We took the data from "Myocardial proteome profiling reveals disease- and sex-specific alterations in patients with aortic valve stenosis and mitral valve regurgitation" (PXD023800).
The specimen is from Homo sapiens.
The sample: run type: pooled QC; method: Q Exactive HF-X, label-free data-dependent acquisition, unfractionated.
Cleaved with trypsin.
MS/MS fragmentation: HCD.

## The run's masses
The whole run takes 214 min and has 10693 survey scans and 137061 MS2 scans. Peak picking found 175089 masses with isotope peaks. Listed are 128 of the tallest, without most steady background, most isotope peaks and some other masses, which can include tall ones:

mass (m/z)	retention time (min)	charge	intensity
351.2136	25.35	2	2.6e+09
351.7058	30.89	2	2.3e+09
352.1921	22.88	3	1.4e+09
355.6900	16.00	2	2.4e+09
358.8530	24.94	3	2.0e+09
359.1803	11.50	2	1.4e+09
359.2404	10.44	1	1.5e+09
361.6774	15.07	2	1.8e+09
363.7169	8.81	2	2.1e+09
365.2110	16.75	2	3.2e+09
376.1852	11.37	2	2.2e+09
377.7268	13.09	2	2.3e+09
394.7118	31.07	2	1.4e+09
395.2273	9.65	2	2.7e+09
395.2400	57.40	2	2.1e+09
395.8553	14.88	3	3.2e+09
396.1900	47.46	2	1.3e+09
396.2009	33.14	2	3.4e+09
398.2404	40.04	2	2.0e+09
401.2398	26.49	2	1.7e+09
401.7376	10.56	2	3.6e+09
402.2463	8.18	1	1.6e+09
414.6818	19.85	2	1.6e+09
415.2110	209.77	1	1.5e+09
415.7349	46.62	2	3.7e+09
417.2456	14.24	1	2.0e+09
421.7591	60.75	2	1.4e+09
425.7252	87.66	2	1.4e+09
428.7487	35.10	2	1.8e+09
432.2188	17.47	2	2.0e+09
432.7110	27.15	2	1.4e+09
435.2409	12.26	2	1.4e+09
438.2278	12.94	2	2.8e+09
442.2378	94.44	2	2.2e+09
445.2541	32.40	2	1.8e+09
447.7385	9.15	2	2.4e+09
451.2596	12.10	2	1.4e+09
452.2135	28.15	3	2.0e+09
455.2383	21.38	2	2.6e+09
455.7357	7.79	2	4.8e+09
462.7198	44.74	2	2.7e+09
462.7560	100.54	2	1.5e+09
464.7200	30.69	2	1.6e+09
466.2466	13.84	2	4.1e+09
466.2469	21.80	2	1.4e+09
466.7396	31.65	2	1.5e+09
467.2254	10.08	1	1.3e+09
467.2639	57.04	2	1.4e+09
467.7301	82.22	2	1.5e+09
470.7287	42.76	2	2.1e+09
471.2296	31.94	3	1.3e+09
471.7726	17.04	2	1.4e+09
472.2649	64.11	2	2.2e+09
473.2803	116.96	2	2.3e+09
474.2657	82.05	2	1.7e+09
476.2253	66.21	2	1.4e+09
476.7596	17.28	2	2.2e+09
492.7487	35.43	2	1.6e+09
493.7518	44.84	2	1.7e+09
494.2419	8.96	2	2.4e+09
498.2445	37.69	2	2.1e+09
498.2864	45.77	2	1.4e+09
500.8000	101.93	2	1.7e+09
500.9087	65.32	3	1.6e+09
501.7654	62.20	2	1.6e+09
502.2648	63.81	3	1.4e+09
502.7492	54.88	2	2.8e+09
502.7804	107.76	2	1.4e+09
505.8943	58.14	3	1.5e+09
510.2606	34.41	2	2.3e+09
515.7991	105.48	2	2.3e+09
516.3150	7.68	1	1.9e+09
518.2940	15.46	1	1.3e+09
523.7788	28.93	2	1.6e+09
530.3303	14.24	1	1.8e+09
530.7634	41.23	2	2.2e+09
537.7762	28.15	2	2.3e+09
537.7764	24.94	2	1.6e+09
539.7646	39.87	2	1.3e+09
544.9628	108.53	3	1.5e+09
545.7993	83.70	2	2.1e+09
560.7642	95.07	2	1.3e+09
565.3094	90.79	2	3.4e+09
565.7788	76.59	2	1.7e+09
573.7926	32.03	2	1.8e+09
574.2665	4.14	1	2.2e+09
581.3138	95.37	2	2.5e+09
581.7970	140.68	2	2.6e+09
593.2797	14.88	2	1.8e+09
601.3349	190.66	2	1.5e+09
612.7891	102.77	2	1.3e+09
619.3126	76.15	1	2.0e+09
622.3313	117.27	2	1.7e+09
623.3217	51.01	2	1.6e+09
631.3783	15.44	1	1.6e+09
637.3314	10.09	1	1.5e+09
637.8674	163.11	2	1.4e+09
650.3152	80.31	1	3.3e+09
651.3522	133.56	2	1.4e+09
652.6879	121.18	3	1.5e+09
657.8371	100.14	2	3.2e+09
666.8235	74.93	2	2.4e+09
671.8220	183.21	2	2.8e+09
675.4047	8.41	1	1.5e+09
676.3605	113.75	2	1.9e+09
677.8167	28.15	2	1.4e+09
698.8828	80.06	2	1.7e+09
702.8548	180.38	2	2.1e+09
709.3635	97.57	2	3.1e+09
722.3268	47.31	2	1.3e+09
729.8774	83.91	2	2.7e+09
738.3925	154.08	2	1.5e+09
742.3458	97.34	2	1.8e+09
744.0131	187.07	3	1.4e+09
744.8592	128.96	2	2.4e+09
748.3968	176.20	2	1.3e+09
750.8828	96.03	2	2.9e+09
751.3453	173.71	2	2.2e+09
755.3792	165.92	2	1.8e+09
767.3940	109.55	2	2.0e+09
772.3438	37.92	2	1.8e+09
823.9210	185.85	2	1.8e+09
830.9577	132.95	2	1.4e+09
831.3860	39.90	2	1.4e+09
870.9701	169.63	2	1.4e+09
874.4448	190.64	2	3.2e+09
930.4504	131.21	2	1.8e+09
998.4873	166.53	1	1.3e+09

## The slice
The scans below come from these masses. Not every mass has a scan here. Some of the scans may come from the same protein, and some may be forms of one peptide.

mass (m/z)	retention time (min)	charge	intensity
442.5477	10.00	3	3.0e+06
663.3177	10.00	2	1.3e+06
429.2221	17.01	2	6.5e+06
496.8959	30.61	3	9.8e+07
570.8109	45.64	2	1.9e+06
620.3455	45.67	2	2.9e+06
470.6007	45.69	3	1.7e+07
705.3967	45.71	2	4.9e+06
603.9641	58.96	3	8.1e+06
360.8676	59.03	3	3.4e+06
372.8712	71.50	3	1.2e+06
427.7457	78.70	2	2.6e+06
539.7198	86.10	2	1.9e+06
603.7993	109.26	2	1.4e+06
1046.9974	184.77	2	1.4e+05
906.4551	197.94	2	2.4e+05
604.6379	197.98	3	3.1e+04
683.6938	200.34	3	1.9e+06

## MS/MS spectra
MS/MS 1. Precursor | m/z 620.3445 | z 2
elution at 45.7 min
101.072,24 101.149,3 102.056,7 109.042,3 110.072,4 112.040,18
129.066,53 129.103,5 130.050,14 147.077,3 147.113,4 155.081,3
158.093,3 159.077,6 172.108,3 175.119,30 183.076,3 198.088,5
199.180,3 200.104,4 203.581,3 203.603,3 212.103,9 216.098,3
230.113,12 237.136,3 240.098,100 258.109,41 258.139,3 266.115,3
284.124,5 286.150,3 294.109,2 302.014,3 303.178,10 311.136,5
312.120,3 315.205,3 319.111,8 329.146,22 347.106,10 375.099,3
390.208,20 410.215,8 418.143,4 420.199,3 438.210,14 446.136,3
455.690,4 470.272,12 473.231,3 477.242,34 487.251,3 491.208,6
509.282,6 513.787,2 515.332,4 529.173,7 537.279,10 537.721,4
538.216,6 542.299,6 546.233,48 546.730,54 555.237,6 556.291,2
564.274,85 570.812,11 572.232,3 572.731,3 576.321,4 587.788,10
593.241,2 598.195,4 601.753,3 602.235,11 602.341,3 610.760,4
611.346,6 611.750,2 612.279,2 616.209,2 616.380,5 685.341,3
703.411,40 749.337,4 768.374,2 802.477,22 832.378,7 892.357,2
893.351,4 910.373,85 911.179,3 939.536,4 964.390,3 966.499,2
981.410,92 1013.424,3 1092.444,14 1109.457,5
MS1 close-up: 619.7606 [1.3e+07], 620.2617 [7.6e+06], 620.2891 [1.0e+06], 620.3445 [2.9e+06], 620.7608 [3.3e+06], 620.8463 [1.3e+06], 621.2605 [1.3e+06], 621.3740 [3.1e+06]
Proposed sequence: VGGSHVSTAAVVR
Certainty: 99%
Source protein: Probable D-lactate dehydrogenase, mitochondrial (LDHD, Q86WU2)
Peaks accounted for: 703.411 is y7 | 175.119 is y1 | 802.477 is y8 | 438.210 is b5 | 470.272 is y9(2+) | 570.812 is y12(2+) | 537.279 is b6 | 410.215 is a5 | 509.282 is a6 | 542.299 is y11(2+) | 129.103 is a2 | 616.380 is y6 | 939.536 is y9 | 110.072 is immonium H | 515.332 is y5 | 420.199 is b5-18 | 158.093 is y1-17 | 966.499 is b11 | 513.787 is y10(2+)

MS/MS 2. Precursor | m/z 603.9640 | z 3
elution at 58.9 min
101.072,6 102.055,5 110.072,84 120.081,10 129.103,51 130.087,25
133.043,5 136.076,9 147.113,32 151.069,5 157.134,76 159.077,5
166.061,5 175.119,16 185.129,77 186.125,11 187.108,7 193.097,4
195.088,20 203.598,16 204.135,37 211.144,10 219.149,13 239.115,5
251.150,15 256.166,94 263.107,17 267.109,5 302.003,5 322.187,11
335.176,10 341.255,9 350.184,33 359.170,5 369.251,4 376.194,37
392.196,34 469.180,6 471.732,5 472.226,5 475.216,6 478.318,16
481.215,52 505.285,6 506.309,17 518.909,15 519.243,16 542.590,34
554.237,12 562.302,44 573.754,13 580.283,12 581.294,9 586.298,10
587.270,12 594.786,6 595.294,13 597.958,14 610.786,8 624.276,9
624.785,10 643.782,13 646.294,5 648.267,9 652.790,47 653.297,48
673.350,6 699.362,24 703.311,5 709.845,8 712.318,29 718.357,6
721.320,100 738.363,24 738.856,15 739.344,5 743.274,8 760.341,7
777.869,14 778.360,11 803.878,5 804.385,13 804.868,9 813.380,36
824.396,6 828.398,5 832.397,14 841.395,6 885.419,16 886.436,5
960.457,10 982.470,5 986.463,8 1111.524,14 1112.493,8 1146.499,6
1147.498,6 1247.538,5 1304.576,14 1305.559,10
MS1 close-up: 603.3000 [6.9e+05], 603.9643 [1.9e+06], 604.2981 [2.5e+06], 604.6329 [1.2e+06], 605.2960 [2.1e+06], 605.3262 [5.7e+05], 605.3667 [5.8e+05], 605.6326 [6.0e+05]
Proposed sequence: ALALHGTC[Carbamidomethyl]TGEHGIGMGK
Certainty: 99%
Source protein: Probable D-lactate dehydrogenase, mitochondrial (LDHD, Q86WU2)
Peaks accounted for: 721.320 is y14(2+) | 256.166 is b3 | 110.072 is immonium H | 185.129 is b2 | 157.134 is a2 | 129.103 is y1-18 | 653.297 is b13(2+) | 652.790 is y13(2+) | 562.302 is y6 | 204.135 is y2 | 813.380 is y16(2+) | 542.590 is y16(3+) | 392.196 is y4 | 350.184 is y7(2+) | 147.113 is y1 | 712.318 is y14-18(2+) | 130.087 is y1-17 | 699.362 is y7 | 738.363 is b15(2+) | 195.088 is internal HG | 506.309 is b5 | 885.419 is y9 | 519.243 is y15(3+) M+1 | 518.909 is y15(3+) | 251.150 is internal LH | 1111.524 is b11 | 1304.576 is y13 | 832.397 is b17(2+) | 777.869 is y15(2+) | 597.958 is parent-18(3+) | 573.754 is y11(2+) | 643.782 is y13-18(2+) | 804.385 is y16-18(2+) | 580.283 is y17(3+) | 322.187 is internal ALH | 186.125 is y2-18 | 624.785 is b12(2+) | 335.176 is y3 | 341.255 is a4 | 804.868 is y16-17(2+) | 624.276 is y12(2+) | 986.463 is y10 | 709.845 is b14(2+) | 187.108 is y2-17 | 505.285 is y5 | 1147.498 is y11 M+1 | 824.396 is b8 | 1146.499 is y11 | 239.115 is internal EH-28 | 1247.538 is y12 | 982.470 is b10 | 133.043 is immonium C(cam) | 102.055 is immonium E | 803.878 is b16(2+) | 159.077 is internal GT | 828.398 is y8 | 267.109 is internal EH | 369.251 is b4

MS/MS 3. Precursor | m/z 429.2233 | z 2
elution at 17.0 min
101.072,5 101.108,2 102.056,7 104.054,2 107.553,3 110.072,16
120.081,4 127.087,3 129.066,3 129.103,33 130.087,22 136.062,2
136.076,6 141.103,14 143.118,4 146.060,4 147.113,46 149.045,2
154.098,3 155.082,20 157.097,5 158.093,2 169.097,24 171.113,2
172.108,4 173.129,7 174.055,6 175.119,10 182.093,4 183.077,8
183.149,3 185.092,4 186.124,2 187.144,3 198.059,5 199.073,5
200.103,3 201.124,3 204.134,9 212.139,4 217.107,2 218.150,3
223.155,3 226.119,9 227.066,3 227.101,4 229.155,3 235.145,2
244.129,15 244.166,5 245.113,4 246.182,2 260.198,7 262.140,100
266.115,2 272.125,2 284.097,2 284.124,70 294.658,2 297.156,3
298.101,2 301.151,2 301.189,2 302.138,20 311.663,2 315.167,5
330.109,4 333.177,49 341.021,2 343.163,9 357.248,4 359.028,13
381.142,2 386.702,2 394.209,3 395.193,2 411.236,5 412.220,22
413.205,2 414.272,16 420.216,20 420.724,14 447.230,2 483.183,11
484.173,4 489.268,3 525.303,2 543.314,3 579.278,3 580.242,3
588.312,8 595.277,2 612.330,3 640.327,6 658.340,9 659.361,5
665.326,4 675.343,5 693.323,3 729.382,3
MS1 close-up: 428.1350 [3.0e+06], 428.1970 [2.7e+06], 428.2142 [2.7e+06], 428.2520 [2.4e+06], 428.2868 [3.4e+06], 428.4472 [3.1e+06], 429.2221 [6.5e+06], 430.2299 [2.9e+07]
Proposed sequence: QADLPDAK
Certainty: 99%
Source protein: Proline-rich transmembrane protein 3 (PRRT3, Q5FWE3)
Peaks accounted for: 284.124 is internal PDA | 333.177 is y3 | 147.113 is y1 | 129.103 is y1-18 | 130.087 is y1-17 | 412.220 is y4-18 | 420.216 is parent-18(2+) | 658.340 is y6 | 183.077 is b2-17 | 640.327 is y6-18 | 315.167 is y3-18 | 101.072 is a1 | 182.093 is b2-18 | 172.108 is a2 | 543.314 is y5 | 729.382 is y7 | 218.150 is y2 | 693.323 is b7-18 | 200.103 is b2 | 201.124 is y2-17 | 101.108 is immonium K | 525.303 is y5-18 | 413.205 is y4-17 | 298.101 is b3-17

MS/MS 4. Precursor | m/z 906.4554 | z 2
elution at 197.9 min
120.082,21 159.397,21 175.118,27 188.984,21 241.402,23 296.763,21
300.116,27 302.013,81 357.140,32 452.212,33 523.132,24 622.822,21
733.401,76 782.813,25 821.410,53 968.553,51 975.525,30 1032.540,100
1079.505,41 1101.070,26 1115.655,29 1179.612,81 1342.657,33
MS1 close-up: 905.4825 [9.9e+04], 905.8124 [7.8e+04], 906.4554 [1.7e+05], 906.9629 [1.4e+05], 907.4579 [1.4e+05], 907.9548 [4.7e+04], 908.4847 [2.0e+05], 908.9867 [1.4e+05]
Proposed sequence: LGPSDYFGEIALLM[Oxidation]NR
Certainty: 90%
Source protein: cAMP-dependent protein kinase type I-alpha regulatory subunit (PRKAR1A, P10644)
Peaks accounted for: 1032.540 is y9 | 1179.612 is y10 | 733.401 is y6 | 821.410 is y14(2+) | 968.553 is y9-64 | 1079.505 is b10 | 452.212 is b5-18 | 1342.657 is y11 | 357.140 is internal GPSD | 975.525 is y8 | 300.116 is internal PSD | 175.118 is y1 | 120.082 is immonium F

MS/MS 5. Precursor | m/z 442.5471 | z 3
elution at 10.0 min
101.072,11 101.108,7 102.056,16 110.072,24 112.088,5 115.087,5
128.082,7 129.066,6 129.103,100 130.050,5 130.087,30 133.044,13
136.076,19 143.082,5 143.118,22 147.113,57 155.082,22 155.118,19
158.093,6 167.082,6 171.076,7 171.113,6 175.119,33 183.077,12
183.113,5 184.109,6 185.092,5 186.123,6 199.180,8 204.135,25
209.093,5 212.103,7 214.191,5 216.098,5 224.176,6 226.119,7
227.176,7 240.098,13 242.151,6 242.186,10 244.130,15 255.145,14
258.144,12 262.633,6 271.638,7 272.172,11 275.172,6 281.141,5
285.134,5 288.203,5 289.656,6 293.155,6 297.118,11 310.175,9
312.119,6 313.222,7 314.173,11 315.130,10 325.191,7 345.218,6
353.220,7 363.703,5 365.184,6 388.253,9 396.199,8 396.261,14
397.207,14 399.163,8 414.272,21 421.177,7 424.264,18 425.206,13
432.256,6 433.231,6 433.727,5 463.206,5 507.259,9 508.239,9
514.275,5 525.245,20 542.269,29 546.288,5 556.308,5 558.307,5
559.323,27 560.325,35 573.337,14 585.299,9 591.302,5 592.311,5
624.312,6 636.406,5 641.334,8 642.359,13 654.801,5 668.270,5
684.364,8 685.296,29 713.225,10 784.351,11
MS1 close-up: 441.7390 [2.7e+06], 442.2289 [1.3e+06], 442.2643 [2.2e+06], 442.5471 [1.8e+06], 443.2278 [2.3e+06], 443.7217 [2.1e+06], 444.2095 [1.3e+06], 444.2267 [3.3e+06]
Proposed sequence: QRQEVC[Carbamidomethyl]QSYK
Certainty: 99%
Source protein: Annexin A6 (ANXA6, P08133)
Peaks accounted for: 129.103 is y1-18 | 147.113 is y1 | 130.087 is y1-17 | 542.269 is b4 | 685.296 is y5 | 525.245 is b4-17 | 136.076 is immonium Y | 102.056 is immonium E | 397.207 is y3 | 133.044 is immonium C(cam) | 101.072 is a1 | 784.351 is y6 | 508.239 is y4-17 | 507.259 is y4-18 | 310.175 is y2 | 641.334 is b5 | 396.199 is b3-17 | 101.108 is immonium K | 271.638 is b4(2+) | 624.312 is b5-17 | 262.633 is b4-18(2+) | 112.088 is immonium R-17 | 514.275 is a4 | 668.270 is y5-17

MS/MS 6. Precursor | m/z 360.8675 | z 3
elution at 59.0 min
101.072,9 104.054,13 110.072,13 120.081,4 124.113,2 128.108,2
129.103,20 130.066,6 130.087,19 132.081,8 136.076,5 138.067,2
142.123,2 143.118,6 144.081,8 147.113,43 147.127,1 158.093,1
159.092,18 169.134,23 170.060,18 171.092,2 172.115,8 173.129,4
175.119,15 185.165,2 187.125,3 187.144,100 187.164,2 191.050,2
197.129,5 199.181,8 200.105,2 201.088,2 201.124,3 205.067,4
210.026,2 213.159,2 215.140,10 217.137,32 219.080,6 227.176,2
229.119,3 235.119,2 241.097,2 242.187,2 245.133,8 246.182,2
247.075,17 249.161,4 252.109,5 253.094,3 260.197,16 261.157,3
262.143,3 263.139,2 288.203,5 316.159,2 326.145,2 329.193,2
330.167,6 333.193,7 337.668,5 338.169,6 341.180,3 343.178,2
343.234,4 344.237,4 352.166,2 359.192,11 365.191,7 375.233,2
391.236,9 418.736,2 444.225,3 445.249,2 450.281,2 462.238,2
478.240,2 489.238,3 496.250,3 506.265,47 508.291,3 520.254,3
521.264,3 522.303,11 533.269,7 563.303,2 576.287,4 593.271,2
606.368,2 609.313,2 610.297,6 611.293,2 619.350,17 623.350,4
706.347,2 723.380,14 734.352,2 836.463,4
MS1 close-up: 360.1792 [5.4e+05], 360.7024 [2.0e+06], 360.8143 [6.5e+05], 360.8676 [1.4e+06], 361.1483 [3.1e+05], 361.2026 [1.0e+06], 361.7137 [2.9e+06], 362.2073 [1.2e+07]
Proposed sequence: IMLLNHPDK
Certainty: 99%
Source protein: Mitochondrial import inner membrane translocase subunit TIM14 (DNAJC19, Q96DA6)
Peaks accounted for: 147.113 is y1 | 217.137 is a2 | 129.103 is y1-18 | 130.087 is y1-17 | 723.380 is y6 | 104.054 is immonium M | 110.072 is immonium H | 359.192 is y3 | 245.133 is b2 | 610.297 is y5 | 836.463 is y7 | 262.143 is y2 | 496.250 is y4 | 341.180 is y3-18 | 478.240 is y4-18 | 171.092 is y3-18(2+) | 593.271 is y5-17 | 706.347 is y6-17 | 418.736 is y7(2+)

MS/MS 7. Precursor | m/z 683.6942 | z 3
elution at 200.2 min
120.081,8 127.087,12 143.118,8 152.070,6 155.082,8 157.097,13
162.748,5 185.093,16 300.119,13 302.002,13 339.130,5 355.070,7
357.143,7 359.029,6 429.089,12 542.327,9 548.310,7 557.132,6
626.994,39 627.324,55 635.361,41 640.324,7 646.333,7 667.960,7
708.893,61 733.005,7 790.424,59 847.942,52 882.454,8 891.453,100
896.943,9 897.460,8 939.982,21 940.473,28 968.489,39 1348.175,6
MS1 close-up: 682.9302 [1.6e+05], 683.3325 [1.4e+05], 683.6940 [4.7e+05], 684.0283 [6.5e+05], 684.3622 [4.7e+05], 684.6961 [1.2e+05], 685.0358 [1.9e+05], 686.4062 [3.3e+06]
Proposed sequence: LGPSDYFGEIALLMNRPR
Certainty: 90%
Source protein: cAMP-dependent protein kinase type I-alpha regulatory subunit (PRKAR1A, P10644)
Peaks accounted for: 891.453 is y15(2+) | 708.893 is y12(2+) | 790.424 is y13(2+) | 627.324 is y16(3+) M+1 | 847.942 is y14(2+) | 635.361 is y11(2+) | 968.489 is y17(2+) | 626.994 is y16(3+) | 939.982 is y16(2+) | 185.093 is internal PS | 157.097 is internal PS-28 | 300.119 is internal PSD | 127.087 is internal GP-28 | 542.327 is y9(2+) | 882.454 is y15-18(2+) | 143.118 is a2 | 120.081 is immonium F | 155.082 is internal GP | 357.143 is internal GPSD

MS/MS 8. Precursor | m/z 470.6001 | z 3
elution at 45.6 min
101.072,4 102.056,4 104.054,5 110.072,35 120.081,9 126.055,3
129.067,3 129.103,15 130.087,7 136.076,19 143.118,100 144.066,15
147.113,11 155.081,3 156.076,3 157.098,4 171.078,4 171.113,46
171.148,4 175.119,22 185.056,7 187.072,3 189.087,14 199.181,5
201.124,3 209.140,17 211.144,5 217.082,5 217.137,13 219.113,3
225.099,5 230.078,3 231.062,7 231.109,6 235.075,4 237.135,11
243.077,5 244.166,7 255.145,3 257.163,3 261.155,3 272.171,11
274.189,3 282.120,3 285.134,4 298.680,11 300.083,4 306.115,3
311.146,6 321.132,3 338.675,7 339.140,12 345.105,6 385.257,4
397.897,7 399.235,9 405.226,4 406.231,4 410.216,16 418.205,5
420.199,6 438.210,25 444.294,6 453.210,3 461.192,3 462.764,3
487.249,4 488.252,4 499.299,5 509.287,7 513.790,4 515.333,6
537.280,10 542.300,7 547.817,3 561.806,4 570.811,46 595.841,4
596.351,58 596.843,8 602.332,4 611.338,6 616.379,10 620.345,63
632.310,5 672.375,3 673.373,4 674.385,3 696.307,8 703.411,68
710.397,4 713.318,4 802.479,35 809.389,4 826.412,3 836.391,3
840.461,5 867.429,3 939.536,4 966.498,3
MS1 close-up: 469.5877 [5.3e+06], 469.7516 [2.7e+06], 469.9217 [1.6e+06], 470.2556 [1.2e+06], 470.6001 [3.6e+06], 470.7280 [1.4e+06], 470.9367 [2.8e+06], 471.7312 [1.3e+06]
Compared with scan 1, the neutral mass is about 170.10 Da heavier. The two peak together, so the shorter may have broken off the longer in the ion source. The peaks in common include scan 1's y5, y6, y7, y8, y9, y10(2+), y11(2+) and y12(2+).
Proposed sequence: AVVGGSHVSTAAVVR
Certainty: 99%
Source protein: Probable D-lactate dehydrogenase, mitochondrial (LDHD, Q86WU2)
Peaks accounted for: 143.118 is a2 | 703.411 is y7 | 620.345 is y13(2+) | 570.811 is y12(2+) | 171.113 is b2 | 802.479 is y8 | 110.072 is immonium H | 175.119 is y1 | 209.140 is internal HV-28 | 129.103 is internal VG-28 | 189.087 is internal ST | 339.140 is internal GGSH | 237.135 is internal HV | 616.379 is y6 | 542.300 is y11(2+) | 444.294 is y4 | 515.333 is y5 | 611.338 is y13-18(2+) | 225.099 is internal SH | 513.790 is y10(2+) | 561.806 is y12-18(2+) | 939.536 is y9 | 157.098 is internal VG | 171.078 is internal ST-18 | 274.189 is y2 | 282.120 is internal GSH | 966.498 is b11 | 257.163 is y2-17
Probably mixed in: DDNPNLPR (2+, m/z 470.73): 231.062 is b2 | 272.171 is y2 | 345.105 is b3 | 385.257 is y3 | 499.299 is y4 | 596.351 is y5 | 710.397 is y6

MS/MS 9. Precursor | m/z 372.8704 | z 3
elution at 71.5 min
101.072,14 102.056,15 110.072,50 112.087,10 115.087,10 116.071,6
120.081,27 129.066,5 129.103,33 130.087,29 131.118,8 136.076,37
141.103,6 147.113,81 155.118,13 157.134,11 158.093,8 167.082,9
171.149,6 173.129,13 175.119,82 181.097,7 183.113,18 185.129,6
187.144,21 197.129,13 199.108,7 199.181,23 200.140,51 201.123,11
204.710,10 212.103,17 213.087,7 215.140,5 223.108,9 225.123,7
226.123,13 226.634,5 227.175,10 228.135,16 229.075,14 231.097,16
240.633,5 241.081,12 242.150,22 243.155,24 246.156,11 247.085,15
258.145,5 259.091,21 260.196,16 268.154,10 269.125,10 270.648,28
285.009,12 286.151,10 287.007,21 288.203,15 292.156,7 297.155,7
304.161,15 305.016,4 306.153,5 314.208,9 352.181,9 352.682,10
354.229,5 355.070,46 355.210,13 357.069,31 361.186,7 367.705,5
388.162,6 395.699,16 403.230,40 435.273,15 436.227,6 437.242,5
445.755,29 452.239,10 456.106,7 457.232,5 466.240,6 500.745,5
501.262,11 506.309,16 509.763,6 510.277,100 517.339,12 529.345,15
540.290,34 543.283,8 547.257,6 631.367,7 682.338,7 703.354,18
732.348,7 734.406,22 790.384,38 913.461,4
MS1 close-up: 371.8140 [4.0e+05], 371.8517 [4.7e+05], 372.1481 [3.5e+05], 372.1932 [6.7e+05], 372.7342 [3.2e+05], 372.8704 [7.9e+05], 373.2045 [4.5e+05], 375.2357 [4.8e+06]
Proposed sequence: PERPMAFLR
Certainty: 99%
Source protein: cAMP-dependent protein kinase type I-alpha regulatory subunit (PRKAR1A, P10644)
Peaks accounted for: 510.277 is y8(2+) | 175.119 is y1 | 445.755 is y7(2+) | 120.081 is immonium F | 734.406 is y6 | 506.309 is y4 | 102.056 is immonium E | 288.203 is y2 | 435.273 is y3 | 355.210 is a3 | 112.087 is immonium R-17 | 158.093 is y1-17 | 199.108 is a2 | 682.338 is b6 | 306.153 is b5(2+) | 367.705 is y6(2+) | 240.633 is b4(2+) | 437.242 is y7-17(2+)

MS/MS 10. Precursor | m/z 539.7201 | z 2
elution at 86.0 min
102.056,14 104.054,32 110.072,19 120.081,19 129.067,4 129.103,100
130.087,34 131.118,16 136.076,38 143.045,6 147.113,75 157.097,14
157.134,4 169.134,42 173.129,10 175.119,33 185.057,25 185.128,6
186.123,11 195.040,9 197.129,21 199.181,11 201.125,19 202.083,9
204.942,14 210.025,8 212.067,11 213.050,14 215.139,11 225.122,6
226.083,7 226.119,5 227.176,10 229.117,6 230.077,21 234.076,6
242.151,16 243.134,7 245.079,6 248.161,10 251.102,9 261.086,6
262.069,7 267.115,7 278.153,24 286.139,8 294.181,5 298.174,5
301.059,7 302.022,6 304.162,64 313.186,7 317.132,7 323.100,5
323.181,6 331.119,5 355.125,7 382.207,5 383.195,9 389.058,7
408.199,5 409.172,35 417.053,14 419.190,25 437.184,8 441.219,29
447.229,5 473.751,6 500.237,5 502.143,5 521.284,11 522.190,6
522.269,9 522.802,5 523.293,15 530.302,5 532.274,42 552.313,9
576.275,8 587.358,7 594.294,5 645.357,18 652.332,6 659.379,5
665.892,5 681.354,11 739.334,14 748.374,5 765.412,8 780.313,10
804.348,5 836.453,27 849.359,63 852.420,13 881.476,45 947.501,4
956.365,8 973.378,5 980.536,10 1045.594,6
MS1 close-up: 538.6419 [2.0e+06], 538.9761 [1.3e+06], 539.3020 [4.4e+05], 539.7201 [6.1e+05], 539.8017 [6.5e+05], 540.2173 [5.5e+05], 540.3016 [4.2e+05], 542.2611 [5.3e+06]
Proposed sequence: unknown

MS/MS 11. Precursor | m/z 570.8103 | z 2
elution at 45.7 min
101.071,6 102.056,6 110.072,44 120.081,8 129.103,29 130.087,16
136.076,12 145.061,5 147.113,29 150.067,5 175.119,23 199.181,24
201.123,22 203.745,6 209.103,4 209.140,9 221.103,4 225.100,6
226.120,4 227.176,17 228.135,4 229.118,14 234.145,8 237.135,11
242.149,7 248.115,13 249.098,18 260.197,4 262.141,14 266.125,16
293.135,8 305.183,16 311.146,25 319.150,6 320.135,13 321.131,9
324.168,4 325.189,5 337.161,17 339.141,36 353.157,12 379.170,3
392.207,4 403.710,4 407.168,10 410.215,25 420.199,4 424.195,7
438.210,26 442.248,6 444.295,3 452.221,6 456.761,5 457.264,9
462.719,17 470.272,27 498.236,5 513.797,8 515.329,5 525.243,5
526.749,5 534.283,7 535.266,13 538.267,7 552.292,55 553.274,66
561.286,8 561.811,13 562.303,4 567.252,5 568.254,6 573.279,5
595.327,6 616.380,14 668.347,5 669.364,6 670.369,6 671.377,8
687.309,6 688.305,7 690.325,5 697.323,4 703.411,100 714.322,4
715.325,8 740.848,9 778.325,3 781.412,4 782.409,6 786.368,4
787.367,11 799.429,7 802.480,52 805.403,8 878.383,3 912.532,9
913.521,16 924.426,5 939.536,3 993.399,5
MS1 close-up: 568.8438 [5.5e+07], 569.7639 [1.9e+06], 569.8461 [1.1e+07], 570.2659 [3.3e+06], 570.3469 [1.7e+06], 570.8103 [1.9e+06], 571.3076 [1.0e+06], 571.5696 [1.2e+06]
Against scan 1, the neutral mass is about 99.07 Da lighter. The two peak together, so the shorter may have broken off the longer in the ion source. Shared peaks include scan 1's y1, y5, y6, y7, y8, y9 and y9(2+). Shifted by that mass: that scan's b5 to 339.141 (b4 here), b6 to 438.210 (b5 here).
Proposed sequence: GGSHVSTAAVVR
Certainty: 99%
Source protein: Probable D-lactate dehydrogenase, mitochondrial (LDHD, Q86WU2)
Peaks accounted for: 703.411 is y7 | 802.480 is y8 | 110.072 is immonium H | 339.141 is b4 | 470.272 is y9(2+) | 438.210 is b5 | 311.146 is a4 | 410.215 is a5 | 175.119 is y1 | 616.380 is y6 | 561.811 is parent-18(2+) | 321.131 is b4-18 | 242.149 is internal AAV | 515.329 is y5 | 525.243 is b6 | 562.303 is parent-17(2+) | 420.199 is b5-18 | 697.323 is b8 | 324.168 is internal SHV | 444.295 is y4 | 939.536 is y9

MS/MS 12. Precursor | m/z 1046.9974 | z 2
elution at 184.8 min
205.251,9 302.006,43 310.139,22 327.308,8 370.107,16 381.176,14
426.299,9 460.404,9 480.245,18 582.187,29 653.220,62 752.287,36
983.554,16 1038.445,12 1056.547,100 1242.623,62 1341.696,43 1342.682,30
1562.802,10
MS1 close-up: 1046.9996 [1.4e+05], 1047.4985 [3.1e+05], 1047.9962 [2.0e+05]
Proposed sequence: C[Pyro-carbamidomethyl]EPPDAVVWPQNVEQVSR
Certainty: 40%
Source protein: Probable D-lactate dehydrogenase, mitochondrial (LDHD, Q86WU2), if the peptide is right
Peaks accounted for: 1056.547 is y9 | 1242.623 is y10 | 653.220 is b6 | 1341.696 is y11 | 752.287 is b7 | 582.187 is b5 | 310.139 is internal PPD | 480.245 is internal PPDAV | 370.107 is b3 | 381.176 is internal PPDA

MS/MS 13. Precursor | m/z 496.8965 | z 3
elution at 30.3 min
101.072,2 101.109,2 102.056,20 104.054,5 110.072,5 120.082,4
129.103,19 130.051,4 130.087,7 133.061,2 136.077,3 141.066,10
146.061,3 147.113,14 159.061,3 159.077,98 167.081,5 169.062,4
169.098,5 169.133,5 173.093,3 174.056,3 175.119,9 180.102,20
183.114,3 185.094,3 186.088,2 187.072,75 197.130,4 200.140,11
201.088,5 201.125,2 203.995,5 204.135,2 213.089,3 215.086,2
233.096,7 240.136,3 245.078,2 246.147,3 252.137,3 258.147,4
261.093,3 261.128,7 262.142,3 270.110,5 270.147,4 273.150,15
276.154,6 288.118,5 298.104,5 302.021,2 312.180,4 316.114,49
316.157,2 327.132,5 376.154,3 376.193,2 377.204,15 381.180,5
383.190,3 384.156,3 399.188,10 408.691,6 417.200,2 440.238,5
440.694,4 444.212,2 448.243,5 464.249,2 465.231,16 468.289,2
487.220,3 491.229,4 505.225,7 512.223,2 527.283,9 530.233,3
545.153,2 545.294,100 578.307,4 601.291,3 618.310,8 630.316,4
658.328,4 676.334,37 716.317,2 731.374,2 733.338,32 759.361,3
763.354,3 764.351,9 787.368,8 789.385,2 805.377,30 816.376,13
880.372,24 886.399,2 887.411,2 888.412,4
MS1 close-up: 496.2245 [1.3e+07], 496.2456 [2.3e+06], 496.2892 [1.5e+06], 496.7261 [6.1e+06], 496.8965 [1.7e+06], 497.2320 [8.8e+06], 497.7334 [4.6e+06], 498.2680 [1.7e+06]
Proposed sequence: KEDEVEEW[Trp->Kynurenin]QHR
Certainty: 40%
Source protein: Ezrin (EZR, P15311), if the peptide is right
Peaks accounted for: 102.056 is immonium E | 175.119 is y1 | 440.238 is y3 | 110.072 is immonium H | 888.412 is y6 | 258.147 is b2 | 630.316 is y4 | 312.180 is y2 | 491.229 is parent-17(3+) | 601.291 is b5 | 759.361 is y5 | 240.136 is b2-18 | 101.072 is immonium Q | 101.109 is a1

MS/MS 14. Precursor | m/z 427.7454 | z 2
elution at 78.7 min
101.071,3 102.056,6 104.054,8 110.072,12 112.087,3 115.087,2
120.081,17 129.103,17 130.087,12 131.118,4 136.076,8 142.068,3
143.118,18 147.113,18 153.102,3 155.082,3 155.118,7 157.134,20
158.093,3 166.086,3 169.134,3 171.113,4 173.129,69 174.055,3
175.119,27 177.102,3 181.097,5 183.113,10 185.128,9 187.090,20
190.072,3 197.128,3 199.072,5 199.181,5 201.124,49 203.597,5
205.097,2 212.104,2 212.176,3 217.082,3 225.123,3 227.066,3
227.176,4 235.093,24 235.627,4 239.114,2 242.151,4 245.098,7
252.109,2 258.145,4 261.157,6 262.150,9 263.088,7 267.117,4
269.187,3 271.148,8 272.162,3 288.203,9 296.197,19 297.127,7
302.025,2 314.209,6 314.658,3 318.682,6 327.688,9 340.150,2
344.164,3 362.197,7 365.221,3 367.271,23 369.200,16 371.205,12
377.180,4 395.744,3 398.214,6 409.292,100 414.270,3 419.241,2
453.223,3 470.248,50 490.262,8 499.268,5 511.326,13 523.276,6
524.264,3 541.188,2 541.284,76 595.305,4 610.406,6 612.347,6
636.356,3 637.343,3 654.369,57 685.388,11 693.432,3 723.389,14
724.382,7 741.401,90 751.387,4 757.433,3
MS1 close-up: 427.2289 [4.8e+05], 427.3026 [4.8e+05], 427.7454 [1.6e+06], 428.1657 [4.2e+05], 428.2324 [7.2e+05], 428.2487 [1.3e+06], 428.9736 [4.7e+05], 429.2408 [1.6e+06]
Proposed sequence: ISLATGHR
Certainty: 99%
Source protein: Annexin A6 (ANXA6, P08133)
Peaks accounted for: 741.401 is y7 | 541.284 is y5 | 173.129 is a2 | 654.369 is y6 | 470.248 is y4 | 201.124 is b2 | 175.119 is y1 | 157.134 is internal LA-28 | 296.197 is b3-18 | 369.200 is y3 | 723.389 is y7-18 | 110.072 is immonium H | 371.205 is y7(2+) | 183.113 is b2-18 | 185.128 is internal LA | 327.688 is y6(2+) | 271.148 is y5(2+) | 362.197 is y7-18(2+) | 314.209 is b3 | 318.682 is y6-18(2+) | 523.276 is y5-18 | 235.627 is y4(2+) | 637.343 is y6-17 | 272.162 is internal SLA | 158.093 is y1-17 | 453.223 is y4-17 | 636.356 is y6-18 | 112.087 is immonium R-17

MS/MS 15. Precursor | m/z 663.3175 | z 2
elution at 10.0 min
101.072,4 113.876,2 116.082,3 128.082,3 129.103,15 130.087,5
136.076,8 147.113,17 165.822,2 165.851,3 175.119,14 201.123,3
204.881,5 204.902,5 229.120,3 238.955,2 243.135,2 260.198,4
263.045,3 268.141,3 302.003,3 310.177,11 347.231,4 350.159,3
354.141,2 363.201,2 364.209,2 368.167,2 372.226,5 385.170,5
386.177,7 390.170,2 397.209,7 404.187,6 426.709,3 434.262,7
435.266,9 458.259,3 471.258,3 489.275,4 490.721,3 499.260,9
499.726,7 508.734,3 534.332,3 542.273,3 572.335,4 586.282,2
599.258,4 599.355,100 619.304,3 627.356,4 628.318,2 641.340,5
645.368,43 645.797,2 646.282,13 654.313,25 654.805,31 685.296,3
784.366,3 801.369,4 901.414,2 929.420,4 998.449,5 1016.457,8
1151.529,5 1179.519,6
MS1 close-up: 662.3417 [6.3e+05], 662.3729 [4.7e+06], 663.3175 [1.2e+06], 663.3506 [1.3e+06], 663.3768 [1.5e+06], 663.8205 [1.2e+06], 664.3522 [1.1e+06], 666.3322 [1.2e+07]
Same neutral mass as scan 5, at another charge and at about the same time. The peaks in common include scan 5's b4, b5, y1, y2, y3, y5 and y6.
Proposed sequence: QRQEVC[Carbamidomethyl]QSYK
Certainty: 99%
Source protein: Annexin A6 (ANXA6, P08133)
Peaks accounted for: 654.805 is parent-17(2+) | 654.313 is parent-18(2+) | 147.113 is y1 | 129.103 is y1-18 | 310.177 is y2 | 136.076 is immonium Y | 1016.457 is b8 | 499.726 is b8-18(2+) | 397.209 is y3 | 1179.519 is b9 | 641.340 is b5 | 130.087 is y1-17 | 998.449 is b8-18 | 1151.529 is a9 | 929.420 is b7 | 801.369 is b6 | 101.072 is a1 | 508.734 is b8(2+) | 784.366 is y6 | 542.273 is b4 | 268.141 is b2-17 | 685.296 is y5

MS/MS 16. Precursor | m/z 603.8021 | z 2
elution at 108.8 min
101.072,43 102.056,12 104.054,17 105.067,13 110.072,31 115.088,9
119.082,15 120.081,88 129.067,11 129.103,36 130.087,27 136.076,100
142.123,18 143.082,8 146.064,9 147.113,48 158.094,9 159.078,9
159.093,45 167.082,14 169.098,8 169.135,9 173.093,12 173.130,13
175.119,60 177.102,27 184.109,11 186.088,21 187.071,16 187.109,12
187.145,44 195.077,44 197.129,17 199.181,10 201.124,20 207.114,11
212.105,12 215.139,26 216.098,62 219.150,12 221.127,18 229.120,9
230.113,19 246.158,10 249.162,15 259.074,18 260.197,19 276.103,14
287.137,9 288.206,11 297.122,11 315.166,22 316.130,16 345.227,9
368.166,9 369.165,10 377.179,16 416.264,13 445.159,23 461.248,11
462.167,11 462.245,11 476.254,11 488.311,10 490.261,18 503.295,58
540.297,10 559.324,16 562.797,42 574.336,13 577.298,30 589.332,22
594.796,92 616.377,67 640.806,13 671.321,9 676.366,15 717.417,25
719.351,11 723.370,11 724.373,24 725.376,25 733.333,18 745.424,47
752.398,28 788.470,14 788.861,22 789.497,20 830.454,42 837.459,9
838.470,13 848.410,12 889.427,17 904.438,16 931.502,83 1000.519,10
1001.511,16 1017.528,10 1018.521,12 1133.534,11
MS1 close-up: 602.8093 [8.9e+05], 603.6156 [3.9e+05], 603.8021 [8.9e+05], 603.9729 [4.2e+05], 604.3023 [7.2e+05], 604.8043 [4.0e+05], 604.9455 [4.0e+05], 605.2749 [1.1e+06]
Proposed sequence: QM[Oxidation]WELSAVAR
Certainty: 99%
Source protein: Annexin A6 (ANXA6, P08133)
Peaks accounted for: 594.796 is parent-18(2+) | 931.502 is y8 | 616.377 is y6 | 175.119 is y1 | 503.295 is y5 | 745.424 is y7 | 159.093 is immonium W | 101.072 is a1 | 445.159 is b3-17 | 259.074 is b2-17 | 104.054 is immonium M | 276.103 is b2 | 416.264 is y4 | 102.056 is immonium E | 212.105 is b2-64 | 246.158 is y2 | 345.227 is y3 | 158.094 is y1-17

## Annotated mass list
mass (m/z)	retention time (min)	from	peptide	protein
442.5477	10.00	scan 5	QRQEVC[Carbamidomethyl]QSYK	ANXA6
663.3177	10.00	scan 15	QRQEVC[Carbamidomethyl]QSYK	ANXA6
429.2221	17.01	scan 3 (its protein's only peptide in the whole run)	QADLPDAK	PRRT3 (rests on one peptide)
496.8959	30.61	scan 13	KEDEVEEW[Trp->Kynurenin]QHR (only a guess)	EZR, if the peptide is right
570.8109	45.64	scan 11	GGSHVSTAAVVR	LDHD
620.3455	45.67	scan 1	VGGSHVSTAAVVR	LDHD
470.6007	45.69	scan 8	AVVGGSHVSTAAVVR	LDHD
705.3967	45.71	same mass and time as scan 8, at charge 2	AVVGGSHVSTAAVVR	LDHD
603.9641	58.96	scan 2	ALALHGTC[Carbamidomethyl]TGEHGIGMGK	LDHD
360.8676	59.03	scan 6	IMLLNHPDK	DNAJC19
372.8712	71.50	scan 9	PERPMAFLR	PRKAR1A
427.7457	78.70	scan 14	ISLATGHR	ANXA6
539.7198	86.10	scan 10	not assigned	-
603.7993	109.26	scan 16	QM[Oxidation]WELSAVAR	ANXA6
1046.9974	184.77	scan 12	C[Pyro-carbamidomethyl]EPPDAVVWPQNVEQVSR (only a guess)	LDHD, if the peptide is right
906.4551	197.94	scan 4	LGPSDYFGEIALLM[Oxidation]NR	PRKAR1A
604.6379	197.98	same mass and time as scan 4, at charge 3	LGPSDYFGEIALLM[Oxidation]NR	PRKAR1A
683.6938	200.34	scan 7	LGPSDYFGEIALLMNRPR	PRKAR1A

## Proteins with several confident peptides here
- Scans 1, 2, 8 and 11: 4 peptides of Probable D-lactate dehydrogenase, mitochondrial (LDHD, Q86WU2). These scans cover residues 37-51 and 455-472 of its 507 residues. Scan 12 may belong here too.
- Scans 4, 7 and 9: 3 peptides of cAMP-dependent protein kinase type I-alpha regulatory subunit (PRKAR1A, P10644). These scans cover residues 43-51 and 318-335 of its 381 residues.
- Scans 5, 14, 15 and 16: 3 peptides of Annexin A6 (ANXA6, P08133). These scans cover residues 54-63, 341-350 and 502-509 of its 673 residues.